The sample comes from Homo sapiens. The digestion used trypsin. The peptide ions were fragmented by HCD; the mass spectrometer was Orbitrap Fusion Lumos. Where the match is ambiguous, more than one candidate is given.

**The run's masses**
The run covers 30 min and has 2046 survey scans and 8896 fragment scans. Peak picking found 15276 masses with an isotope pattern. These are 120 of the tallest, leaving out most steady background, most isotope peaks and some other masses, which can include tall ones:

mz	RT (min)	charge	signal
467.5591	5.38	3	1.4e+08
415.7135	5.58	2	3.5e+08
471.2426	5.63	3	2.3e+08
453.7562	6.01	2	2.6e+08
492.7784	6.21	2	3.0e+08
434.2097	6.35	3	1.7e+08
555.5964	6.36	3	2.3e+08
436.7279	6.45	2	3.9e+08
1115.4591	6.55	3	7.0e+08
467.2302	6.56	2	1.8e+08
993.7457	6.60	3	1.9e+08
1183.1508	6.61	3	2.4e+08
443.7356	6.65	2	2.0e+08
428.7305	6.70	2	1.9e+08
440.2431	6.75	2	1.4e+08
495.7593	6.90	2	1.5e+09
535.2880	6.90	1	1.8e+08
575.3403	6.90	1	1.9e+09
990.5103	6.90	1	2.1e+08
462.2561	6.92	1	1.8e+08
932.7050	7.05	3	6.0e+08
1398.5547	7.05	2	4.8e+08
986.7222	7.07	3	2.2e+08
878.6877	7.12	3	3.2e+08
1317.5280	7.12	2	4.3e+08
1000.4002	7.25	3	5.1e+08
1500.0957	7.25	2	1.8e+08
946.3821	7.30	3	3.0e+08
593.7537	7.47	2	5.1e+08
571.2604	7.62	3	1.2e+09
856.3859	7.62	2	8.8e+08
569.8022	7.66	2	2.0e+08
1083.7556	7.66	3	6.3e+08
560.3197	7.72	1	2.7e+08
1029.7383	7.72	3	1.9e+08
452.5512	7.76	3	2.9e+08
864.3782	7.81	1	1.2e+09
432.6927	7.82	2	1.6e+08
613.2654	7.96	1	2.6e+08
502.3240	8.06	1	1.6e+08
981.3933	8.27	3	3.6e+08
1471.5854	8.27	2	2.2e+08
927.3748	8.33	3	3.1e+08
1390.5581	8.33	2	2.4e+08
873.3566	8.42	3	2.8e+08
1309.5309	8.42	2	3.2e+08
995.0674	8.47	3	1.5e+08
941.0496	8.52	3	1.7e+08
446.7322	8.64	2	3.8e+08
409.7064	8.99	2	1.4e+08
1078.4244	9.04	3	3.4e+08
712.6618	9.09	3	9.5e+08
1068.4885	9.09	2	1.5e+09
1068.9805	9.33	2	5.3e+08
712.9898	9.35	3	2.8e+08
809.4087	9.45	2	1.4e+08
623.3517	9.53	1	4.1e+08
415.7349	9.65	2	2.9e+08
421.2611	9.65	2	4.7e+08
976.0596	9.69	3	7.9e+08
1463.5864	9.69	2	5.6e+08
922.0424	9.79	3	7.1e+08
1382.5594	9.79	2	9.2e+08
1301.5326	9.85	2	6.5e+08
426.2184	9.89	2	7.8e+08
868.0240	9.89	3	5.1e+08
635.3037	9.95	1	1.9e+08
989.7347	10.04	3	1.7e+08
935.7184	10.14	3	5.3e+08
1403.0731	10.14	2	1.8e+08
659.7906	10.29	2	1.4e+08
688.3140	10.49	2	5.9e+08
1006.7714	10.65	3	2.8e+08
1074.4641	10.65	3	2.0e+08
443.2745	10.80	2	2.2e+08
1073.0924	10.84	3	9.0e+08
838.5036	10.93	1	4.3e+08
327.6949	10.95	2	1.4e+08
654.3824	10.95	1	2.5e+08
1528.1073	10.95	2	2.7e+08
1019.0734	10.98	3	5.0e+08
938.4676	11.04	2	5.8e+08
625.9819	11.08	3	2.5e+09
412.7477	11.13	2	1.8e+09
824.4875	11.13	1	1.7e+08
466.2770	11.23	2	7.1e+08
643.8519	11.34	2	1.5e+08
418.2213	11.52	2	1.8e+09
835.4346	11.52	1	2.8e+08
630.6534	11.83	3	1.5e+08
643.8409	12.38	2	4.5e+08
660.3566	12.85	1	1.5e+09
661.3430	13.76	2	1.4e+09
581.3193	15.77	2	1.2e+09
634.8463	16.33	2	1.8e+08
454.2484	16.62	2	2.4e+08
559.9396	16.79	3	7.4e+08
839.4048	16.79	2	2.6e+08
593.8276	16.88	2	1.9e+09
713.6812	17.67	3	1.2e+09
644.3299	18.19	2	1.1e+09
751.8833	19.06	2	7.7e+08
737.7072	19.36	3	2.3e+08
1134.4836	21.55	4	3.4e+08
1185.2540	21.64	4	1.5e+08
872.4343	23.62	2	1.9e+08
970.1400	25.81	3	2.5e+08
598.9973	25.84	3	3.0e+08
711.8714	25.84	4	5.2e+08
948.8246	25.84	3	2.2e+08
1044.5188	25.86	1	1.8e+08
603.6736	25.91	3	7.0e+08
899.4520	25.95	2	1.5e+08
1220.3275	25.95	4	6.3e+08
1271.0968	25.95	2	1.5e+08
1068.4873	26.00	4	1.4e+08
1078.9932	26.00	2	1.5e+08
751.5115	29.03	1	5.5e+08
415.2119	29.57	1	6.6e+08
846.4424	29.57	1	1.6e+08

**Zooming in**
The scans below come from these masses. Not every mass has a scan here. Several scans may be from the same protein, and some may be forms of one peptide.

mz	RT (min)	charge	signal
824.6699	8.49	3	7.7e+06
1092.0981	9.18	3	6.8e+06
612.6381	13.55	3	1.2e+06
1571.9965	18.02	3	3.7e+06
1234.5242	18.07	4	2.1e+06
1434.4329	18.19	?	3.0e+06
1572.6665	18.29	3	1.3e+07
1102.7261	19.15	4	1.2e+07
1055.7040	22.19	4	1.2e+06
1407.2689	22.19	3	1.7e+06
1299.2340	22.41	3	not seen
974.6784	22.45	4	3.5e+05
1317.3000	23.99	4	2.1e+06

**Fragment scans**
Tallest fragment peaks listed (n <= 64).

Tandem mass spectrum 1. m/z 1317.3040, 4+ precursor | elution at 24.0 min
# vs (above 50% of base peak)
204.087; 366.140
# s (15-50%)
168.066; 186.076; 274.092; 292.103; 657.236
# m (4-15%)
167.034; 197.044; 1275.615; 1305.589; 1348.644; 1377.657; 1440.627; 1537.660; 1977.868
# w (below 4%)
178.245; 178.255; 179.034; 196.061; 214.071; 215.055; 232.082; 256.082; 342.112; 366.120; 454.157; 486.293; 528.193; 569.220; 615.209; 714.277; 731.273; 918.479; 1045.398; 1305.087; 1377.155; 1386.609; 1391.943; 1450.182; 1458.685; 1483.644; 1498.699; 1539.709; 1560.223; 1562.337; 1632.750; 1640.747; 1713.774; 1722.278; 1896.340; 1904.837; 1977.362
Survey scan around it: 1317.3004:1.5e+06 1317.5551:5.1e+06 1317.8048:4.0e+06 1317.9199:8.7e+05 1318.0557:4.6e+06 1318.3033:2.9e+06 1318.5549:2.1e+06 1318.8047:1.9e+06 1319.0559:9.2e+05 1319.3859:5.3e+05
Peak assignments: {"366.140": "HexHexNAc", "204.087": "HexNAc", "274.092": "NeuAc-H2O", "657.236": "HexHexNAcNeuAc", "168.066": "HexNAc-2H2O", "186.076": "HexNAc-H2O", "292.103": "NeuAc", "1377.657": "Y2++ M+1", "1275.615": "Y1++", "1348.644": "Y1+Fuc++", "528.193": "Hex2HexNAc", "1377.155": "Y2++", "342.112": "y2", "1450.182": "Y2+Fuc++", "615.209": "y5", "1045.398": "y9", "714.277": "y6"}
Suggested sequence: LAGKPTHVN(HexNAc6Hex6Fuc1NeuAc2)VSVVMAEVDGTC(cam)Y (confidence 0.90)
From: Isoform 1 of Immunoglobulin heavy constant alpha 1 (IGHA1, P01876-1)

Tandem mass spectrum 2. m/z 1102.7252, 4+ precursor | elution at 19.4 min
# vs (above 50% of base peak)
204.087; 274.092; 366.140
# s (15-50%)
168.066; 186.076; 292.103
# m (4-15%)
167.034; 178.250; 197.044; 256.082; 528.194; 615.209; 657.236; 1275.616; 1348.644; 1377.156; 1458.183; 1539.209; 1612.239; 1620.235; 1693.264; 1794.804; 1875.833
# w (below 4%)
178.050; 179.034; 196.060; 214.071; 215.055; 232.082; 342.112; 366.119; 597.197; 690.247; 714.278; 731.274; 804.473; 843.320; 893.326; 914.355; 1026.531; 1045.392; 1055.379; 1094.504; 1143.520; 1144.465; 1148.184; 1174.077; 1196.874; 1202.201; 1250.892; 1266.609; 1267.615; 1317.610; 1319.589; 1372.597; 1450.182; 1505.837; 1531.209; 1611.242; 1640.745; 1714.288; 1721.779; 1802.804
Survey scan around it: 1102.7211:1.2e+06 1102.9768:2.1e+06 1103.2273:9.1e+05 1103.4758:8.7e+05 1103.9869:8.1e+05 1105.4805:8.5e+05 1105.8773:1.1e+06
Peak assignments: {"366.140": "HexHexNAc", "204.087": "HexNAc", "274.092": "NeuAc-H2O", "168.066": "HexNAc-2H2O", "186.076": "HexNAc-H2O", "292.103": "NeuAc", "1275.616": "Y1++", "657.236": "HexHexNAcNeuAc", "1539.209": "Y4++", "1348.644": "Y1+Fuc++", "528.194": "Hex2HexNAc", "1377.156": "Y2++", "615.209": "y5", "1458.183": "Y3++", "1620.235": "Y5++", "342.112": "y2", "1450.182": "Y2+Fuc++", "714.278": "y6", "804.473": "b8", "1174.077": "Y0++", "1045.392": "y9", "843.320": "y7", "597.197": "y5-H2O", "914.355": "y8", "1144.465": "y10"}
Suggested sequence: LAGKPTHVN(HexNAc4Hex5Fuc1NeuAc1)VSVVMAEVDGTC(cam)Y via the M+1 peak (confidence 0.90)
From: Isoform 1 of Immunoglobulin heavy constant alpha 1 (IGHA1, P01876-1)

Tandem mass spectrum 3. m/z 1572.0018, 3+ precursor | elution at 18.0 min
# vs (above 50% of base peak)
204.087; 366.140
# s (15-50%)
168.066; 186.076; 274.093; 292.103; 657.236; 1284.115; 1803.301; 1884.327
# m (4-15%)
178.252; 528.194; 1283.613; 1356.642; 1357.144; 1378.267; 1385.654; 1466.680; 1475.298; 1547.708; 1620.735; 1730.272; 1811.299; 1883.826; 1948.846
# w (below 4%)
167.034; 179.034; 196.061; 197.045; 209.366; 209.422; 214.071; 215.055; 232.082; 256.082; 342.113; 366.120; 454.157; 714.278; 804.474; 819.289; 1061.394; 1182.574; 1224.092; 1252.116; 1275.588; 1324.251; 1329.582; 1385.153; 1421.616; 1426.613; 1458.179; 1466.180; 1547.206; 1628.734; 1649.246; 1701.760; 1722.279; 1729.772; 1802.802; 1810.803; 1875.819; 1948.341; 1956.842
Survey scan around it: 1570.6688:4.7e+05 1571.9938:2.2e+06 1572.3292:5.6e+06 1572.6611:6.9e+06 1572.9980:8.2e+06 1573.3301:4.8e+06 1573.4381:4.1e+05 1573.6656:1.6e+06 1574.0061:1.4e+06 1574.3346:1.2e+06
Peak assignments: -
Suggested sequence: no peptide assigned

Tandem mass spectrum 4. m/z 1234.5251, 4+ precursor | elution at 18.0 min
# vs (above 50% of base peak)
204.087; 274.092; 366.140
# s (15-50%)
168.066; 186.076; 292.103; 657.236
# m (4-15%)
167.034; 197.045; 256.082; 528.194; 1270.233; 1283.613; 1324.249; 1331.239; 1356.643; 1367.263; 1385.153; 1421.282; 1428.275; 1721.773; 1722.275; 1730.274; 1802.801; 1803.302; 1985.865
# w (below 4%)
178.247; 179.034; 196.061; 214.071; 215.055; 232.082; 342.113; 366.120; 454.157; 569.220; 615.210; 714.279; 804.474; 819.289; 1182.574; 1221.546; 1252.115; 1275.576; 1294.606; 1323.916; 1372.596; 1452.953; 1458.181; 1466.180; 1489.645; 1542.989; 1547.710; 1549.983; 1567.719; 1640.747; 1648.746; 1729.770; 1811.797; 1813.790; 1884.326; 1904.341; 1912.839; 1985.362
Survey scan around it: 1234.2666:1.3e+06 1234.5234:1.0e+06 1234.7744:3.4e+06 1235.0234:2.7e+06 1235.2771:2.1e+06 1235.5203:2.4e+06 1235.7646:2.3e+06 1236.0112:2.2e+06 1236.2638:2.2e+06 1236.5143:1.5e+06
Peak assignments: -
Suggested sequence: no peptide assigned

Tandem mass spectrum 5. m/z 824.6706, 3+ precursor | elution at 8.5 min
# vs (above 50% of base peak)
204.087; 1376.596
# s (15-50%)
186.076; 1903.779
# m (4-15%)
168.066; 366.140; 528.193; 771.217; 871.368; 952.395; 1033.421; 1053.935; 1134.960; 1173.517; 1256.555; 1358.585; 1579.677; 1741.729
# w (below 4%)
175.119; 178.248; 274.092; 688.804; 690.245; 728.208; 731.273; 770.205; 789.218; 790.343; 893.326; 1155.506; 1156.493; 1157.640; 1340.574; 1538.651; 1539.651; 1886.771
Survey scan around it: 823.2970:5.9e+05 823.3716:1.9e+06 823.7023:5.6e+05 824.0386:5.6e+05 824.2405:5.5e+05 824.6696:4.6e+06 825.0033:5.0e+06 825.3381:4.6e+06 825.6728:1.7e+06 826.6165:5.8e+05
Peak assignments: -
Suggested sequence: none found

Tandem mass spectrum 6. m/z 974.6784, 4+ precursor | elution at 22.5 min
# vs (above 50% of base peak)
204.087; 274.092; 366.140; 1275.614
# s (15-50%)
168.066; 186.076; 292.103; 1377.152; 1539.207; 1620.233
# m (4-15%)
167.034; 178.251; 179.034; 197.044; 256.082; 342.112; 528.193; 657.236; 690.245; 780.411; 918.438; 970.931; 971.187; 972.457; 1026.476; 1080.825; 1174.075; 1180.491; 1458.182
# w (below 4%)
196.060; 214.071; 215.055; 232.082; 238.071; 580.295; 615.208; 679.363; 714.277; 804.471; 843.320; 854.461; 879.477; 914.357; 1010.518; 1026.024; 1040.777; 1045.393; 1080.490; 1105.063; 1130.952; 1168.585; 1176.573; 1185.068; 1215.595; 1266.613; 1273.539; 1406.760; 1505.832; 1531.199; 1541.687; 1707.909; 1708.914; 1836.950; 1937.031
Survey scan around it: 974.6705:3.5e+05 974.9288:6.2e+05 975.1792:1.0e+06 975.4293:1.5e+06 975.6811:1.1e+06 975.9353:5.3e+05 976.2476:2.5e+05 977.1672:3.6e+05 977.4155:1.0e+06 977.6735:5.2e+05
Peak assignments: {"204.087": "HexNAc", "366.140": "HexHexNAc", "274.092": "NeuAc-H2O", "1275.614": "Y1++", "168.066": "HexNAc-2H2O", "1620.233": "Y5++", "1539.207": "Y4++", "186.076": "HexNAc-H2O", "292.103": "NeuAc", "1377.152": "Y2++", "657.236": "HexHexNAcNeuAc", "1080.825": "Y5+++ M+1", "342.112": "y2", "528.193": "Hex2HexNAc", "1458.182": "Y3++", "918.438": "Y2+++", "1026.476": "Y4+++", "972.457": "Y3+++", "1174.075": "Y0++", "1045.393": "y9", "1080.490": "Y5+++", "804.471": "b8", "914.357": "y8", "615.208": "y5", "714.277": "y6", "843.320": "y7"}
Suggested sequence: LAGKPTHVN(HexNAc3Hex4NeuAc1)VSVVMAEVDGTC(cam)Y (confidence 0.90)
From: Isoform 1 of Immunoglobulin heavy constant alpha 1 (IGHA1, P01876-1)

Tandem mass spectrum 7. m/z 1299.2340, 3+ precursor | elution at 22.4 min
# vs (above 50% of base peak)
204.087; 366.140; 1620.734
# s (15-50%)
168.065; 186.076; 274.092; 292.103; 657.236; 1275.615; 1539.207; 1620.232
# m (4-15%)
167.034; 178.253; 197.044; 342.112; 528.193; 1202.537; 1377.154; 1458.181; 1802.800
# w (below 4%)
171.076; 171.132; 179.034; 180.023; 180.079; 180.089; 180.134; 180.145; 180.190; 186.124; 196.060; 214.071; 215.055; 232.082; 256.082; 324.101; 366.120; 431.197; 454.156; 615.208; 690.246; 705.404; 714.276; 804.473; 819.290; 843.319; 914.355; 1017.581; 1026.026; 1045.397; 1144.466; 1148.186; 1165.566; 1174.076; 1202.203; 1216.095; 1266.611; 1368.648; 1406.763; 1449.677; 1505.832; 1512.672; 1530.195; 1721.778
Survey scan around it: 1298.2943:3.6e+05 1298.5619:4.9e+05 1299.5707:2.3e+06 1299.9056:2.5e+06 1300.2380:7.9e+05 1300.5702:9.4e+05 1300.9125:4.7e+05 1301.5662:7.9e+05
Peak assignments: {"1620.734": "Y5++ M+1", "204.087": "HexNAc", "366.140": "HexHexNAc", "274.092": "NeuAc-H2O", "1620.232": "Y5++", "657.236": "HexHexNAcNeuAc", "1539.207": "Y4++", "168.065": "HexNAc-2H2O", "1275.615": "Y1++", "186.076": "HexNAc-H2O", "292.103": "NeuAc", "1377.154": "Y2++", "1458.181": "Y3++", "528.193": "Hex2HexNAc", "342.112": "y2", "714.276": "y6", "1174.076": "Y0++", "1045.397": "y9", "804.473": "b8", "843.319": "y7", "615.208": "y5", "914.355": "y8", "1144.466": "y10", "705.404": "b7", "324.101": "y2-H2O", "1017.581": "b10", "186.124": "internal-GK", "431.197": "internal-VMAE"}
Suggested sequence: LAGKPTHVN(HexNAc3Hex4NeuAc1)VSVVMAEVDGTC(cam)Y (confidence 0.90)
From: Isoform 1 of Immunoglobulin heavy constant alpha 1 (IGHA1, P01876-1)

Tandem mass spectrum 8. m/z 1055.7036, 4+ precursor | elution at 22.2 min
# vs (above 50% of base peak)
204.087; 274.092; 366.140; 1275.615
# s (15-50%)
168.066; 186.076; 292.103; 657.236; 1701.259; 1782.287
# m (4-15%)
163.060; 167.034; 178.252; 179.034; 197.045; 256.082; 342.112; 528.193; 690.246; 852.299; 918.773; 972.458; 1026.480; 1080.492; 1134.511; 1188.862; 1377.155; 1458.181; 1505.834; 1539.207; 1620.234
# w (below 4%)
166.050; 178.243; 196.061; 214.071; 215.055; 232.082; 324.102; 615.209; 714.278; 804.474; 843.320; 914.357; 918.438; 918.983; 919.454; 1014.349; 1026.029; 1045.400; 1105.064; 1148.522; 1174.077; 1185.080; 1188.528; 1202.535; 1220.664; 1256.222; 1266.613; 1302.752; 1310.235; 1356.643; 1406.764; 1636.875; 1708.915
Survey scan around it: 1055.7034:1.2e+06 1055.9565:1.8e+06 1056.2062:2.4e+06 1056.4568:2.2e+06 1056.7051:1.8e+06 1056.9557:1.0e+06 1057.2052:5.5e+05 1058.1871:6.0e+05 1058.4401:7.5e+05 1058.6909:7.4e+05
Peak assignments: {"204.087": "HexNAc", "366.140": "HexHexNAc", "274.092": "NeuAc-H2O", "1275.615": "Y1++", "168.066": "HexNAc-2H2O", "292.103": "NeuAc", "186.076": "HexNAc-H2O", "657.236": "HexHexNAcNeuAc", "1377.155": "Y2++", "342.112": "y2", "1080.492": "Y5+++", "1539.207": "Y4++", "528.193": "Hex2HexNAc", "1620.234": "Y5++", "1458.181": "Y3++", "1026.480": "Y4+++", "918.773": "Y2+++ M+1", "972.458": "Y3+++", "714.278": "y6", "615.209": "y5", "843.320": "y7", "1045.400": "y9", "1174.077": "Y0++", "804.474": "b8", "914.357": "y8", "324.102": "y2-H2O", "918.438": "Y2+++", "1302.752": "b13"}
Suggested sequence: LAGKPTHVN(HexNAc3Hex6NeuAc1)VSVVMAEVDGTC(cam)Y (confidence 0.90)
From: Isoform 1 of Immunoglobulin heavy constant alpha 1 (IGHA1, P01876-1)

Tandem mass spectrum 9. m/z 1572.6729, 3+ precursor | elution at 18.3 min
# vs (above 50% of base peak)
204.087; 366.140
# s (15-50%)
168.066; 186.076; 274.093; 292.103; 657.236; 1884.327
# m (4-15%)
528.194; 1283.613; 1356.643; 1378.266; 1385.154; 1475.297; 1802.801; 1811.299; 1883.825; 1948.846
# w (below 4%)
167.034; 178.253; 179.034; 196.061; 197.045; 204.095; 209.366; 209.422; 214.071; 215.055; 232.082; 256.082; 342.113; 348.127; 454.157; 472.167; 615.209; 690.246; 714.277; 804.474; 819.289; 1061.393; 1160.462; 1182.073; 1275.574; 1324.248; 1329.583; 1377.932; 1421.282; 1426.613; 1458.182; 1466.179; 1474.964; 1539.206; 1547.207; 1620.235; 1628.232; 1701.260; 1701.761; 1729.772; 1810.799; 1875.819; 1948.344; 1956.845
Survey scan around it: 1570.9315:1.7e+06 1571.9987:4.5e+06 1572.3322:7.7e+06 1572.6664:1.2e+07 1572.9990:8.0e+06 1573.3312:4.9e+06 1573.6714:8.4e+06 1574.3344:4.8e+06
Peak assignments: {"366.140": "HexHexNAc", "204.087": "HexNAc", "657.236": "HexHexNAcNeuAc", "274.093": "NeuAc-H2O", "168.066": "HexNAc-2H2O", "292.103": "NeuAc", "186.076": "HexNAc-H2O", "1283.613": "Y1++", "1356.643": "Y1+Fuc++", "528.194": "Hex2HexNAc", "1385.154": "Y2++", "1547.207": "Y4++", "342.113": "y2", "1466.179": "Y3++", "1458.182": "Y2+Fuc++", "804.474": "b8", "1628.232": "Y5++", "714.277": "y6", "1182.073": "Y0++", "1160.462": "y10", "1061.393": "y9", "615.209": "y5"}
Suggested sequence: LAGKPTHVN(HexNAc4Hex5Fuc1NeuAc2)VSVVM(ox)AEVDGTC(cam)Y via the M+2 peak (confidence 0.90)
From: Isoform 1 of Immunoglobulin heavy constant alpha 1 (IGHA1, P01876-1)

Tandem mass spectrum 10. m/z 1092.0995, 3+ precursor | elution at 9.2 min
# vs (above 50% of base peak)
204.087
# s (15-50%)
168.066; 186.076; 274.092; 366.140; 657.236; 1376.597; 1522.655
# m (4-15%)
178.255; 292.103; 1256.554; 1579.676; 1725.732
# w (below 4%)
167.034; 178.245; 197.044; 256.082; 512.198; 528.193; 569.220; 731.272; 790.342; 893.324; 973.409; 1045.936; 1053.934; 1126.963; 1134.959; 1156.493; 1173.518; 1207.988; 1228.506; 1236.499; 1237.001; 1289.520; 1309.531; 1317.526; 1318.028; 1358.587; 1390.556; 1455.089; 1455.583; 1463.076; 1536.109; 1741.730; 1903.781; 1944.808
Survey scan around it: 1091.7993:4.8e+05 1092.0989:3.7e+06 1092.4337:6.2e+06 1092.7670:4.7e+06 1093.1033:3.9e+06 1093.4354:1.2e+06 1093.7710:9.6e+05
Peak assignments: -
Suggested sequence: unknown

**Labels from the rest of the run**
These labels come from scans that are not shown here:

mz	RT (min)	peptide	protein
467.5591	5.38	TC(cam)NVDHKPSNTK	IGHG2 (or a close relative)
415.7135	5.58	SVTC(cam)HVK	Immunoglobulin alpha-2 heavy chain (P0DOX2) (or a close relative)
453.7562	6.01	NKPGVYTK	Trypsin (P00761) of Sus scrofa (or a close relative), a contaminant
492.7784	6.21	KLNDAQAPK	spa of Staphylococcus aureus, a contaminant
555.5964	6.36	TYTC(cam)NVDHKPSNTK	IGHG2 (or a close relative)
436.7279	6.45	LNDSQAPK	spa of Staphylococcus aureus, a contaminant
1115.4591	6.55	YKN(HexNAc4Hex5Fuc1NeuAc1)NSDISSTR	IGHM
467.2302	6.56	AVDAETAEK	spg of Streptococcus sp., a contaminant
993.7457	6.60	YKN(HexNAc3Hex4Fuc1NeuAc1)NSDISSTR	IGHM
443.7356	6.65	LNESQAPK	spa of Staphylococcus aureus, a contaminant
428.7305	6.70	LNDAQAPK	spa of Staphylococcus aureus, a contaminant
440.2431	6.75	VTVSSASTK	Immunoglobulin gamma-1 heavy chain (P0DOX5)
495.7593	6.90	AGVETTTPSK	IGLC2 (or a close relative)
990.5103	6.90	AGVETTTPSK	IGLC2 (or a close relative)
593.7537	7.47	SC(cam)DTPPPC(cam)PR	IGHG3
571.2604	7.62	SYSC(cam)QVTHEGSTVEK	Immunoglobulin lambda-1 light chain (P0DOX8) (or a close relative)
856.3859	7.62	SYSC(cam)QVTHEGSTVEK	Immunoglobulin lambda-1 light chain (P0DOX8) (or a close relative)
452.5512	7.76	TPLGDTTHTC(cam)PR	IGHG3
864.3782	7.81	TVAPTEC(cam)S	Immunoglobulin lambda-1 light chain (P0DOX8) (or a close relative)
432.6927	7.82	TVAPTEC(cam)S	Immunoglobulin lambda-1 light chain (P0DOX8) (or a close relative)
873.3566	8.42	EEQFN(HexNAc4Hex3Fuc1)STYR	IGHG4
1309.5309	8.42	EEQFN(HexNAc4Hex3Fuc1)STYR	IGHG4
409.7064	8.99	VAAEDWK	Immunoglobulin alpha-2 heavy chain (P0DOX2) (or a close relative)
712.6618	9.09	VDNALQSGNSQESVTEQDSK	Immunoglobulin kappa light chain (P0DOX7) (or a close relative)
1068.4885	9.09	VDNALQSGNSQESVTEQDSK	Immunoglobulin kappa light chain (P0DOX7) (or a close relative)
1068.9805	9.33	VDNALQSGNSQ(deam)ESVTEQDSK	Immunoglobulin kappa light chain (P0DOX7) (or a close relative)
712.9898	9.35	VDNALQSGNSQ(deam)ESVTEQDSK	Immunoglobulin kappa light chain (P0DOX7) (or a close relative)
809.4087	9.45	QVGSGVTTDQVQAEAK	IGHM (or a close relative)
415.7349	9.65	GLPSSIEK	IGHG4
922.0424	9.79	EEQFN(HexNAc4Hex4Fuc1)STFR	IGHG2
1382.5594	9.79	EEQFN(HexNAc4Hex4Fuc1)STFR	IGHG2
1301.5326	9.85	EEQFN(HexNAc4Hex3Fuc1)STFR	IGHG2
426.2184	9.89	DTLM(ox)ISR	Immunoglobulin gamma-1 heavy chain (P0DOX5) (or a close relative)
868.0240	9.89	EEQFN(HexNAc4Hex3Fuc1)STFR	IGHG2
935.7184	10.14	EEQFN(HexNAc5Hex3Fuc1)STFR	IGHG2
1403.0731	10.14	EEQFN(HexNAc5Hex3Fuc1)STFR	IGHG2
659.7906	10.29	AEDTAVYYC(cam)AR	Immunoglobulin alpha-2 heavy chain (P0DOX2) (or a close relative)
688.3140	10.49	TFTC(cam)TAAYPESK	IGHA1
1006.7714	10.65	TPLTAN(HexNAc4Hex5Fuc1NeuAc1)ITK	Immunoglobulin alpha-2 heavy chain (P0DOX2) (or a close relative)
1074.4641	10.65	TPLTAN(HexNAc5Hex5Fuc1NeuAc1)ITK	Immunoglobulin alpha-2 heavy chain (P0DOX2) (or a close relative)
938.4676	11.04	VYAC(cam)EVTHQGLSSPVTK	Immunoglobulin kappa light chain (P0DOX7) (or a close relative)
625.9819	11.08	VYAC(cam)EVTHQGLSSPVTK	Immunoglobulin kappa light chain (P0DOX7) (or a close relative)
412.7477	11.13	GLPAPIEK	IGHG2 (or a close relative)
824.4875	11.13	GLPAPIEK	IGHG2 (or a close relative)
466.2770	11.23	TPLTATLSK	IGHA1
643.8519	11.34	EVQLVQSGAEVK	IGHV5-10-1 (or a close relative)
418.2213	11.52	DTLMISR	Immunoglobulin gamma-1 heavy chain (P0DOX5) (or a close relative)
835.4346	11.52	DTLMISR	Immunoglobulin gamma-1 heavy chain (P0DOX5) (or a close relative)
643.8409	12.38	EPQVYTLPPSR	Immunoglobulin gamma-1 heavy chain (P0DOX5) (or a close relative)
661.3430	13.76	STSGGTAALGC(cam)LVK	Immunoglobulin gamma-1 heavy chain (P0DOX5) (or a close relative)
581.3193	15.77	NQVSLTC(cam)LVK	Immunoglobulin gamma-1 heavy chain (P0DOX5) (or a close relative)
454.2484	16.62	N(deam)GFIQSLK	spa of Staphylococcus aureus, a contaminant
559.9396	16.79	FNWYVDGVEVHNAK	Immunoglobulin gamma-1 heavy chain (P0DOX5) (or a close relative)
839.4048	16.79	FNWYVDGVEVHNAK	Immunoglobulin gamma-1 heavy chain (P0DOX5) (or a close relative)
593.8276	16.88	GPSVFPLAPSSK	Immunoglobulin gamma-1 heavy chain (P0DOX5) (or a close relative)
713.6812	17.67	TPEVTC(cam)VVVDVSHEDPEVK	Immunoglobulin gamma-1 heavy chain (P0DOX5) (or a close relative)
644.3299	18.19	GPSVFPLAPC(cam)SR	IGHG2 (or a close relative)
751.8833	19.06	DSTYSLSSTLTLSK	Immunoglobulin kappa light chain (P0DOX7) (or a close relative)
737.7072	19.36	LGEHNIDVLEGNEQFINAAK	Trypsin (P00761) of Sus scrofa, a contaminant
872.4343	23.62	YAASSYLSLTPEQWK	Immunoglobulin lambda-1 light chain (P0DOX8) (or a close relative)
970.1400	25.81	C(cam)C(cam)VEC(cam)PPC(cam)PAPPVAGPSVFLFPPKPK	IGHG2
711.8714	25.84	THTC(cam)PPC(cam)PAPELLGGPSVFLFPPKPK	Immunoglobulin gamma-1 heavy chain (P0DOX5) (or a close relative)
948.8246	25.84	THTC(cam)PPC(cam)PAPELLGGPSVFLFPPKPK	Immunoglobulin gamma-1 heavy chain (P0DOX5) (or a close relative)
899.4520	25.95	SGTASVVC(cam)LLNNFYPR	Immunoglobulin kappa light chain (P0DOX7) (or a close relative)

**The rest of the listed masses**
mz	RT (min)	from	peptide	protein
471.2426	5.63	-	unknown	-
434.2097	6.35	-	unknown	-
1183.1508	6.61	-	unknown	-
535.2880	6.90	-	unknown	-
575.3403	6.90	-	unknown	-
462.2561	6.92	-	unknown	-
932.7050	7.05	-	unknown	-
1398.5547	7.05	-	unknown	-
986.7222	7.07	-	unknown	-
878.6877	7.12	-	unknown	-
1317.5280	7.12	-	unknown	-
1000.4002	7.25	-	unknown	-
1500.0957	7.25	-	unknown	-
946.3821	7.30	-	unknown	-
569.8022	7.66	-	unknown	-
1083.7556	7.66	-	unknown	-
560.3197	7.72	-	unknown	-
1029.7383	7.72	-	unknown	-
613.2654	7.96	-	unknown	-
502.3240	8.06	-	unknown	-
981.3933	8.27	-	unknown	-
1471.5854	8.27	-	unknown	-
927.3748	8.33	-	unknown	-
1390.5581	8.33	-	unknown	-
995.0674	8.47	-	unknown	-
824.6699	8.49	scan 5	unknown	-
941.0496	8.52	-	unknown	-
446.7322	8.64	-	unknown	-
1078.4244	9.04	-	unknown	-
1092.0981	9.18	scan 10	unknown	-
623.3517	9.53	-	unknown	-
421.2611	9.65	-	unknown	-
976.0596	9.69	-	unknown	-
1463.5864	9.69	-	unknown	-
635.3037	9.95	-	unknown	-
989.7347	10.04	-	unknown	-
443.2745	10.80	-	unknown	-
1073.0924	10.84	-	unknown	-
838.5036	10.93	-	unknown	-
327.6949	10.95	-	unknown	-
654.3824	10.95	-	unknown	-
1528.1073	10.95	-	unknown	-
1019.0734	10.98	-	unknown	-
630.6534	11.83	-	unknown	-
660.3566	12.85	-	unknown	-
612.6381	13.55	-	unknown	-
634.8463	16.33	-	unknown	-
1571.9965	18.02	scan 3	unknown	-
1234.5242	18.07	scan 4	unknown	-
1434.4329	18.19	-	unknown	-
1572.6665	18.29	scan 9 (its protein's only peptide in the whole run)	LAGKPTHVN(HexNAc4Hex5Fuc1NeuAc2)VSVVM(ox)AEVDGTC(cam)Y via the M+2 peak	IGHA1 (rests on one peptide)
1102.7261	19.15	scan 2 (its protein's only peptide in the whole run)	LAGKPTHVN(HexNAc4Hex5Fuc1NeuAc1)VSVVMAEVDGTC(cam)Y via the M+1 peak	IGHA1 (rests on one peptide)
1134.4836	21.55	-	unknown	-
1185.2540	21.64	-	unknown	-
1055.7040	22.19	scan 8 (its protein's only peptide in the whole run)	LAGKPTHVN(HexNAc3Hex6NeuAc1)VSVVMAEVDGTC(cam)Y	IGHA1 (rests on one peptide)
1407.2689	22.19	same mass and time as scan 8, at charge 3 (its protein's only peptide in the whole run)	LAGKPTHVN(HexNAc3Hex6NeuAc1)VSVVMAEVDGTC(cam)Y	IGHA1 (rests on one peptide)
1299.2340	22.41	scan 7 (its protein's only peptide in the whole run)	LAGKPTHVN(HexNAc3Hex4NeuAc1)VSVVMAEVDGTC(cam)Y	IGHA1 (rests on one peptide)
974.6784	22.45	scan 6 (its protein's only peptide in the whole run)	LAGKPTHVN(HexNAc3Hex4NeuAc1)VSVVMAEVDGTC(cam)Y	IGHA1 (rests on one peptide)
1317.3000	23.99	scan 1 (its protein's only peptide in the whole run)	LAGKPTHVN(HexNAc6Hex6Fuc1NeuAc2)VSVVMAEVDGTC(cam)Y	IGHA1 (rests on one peptide)
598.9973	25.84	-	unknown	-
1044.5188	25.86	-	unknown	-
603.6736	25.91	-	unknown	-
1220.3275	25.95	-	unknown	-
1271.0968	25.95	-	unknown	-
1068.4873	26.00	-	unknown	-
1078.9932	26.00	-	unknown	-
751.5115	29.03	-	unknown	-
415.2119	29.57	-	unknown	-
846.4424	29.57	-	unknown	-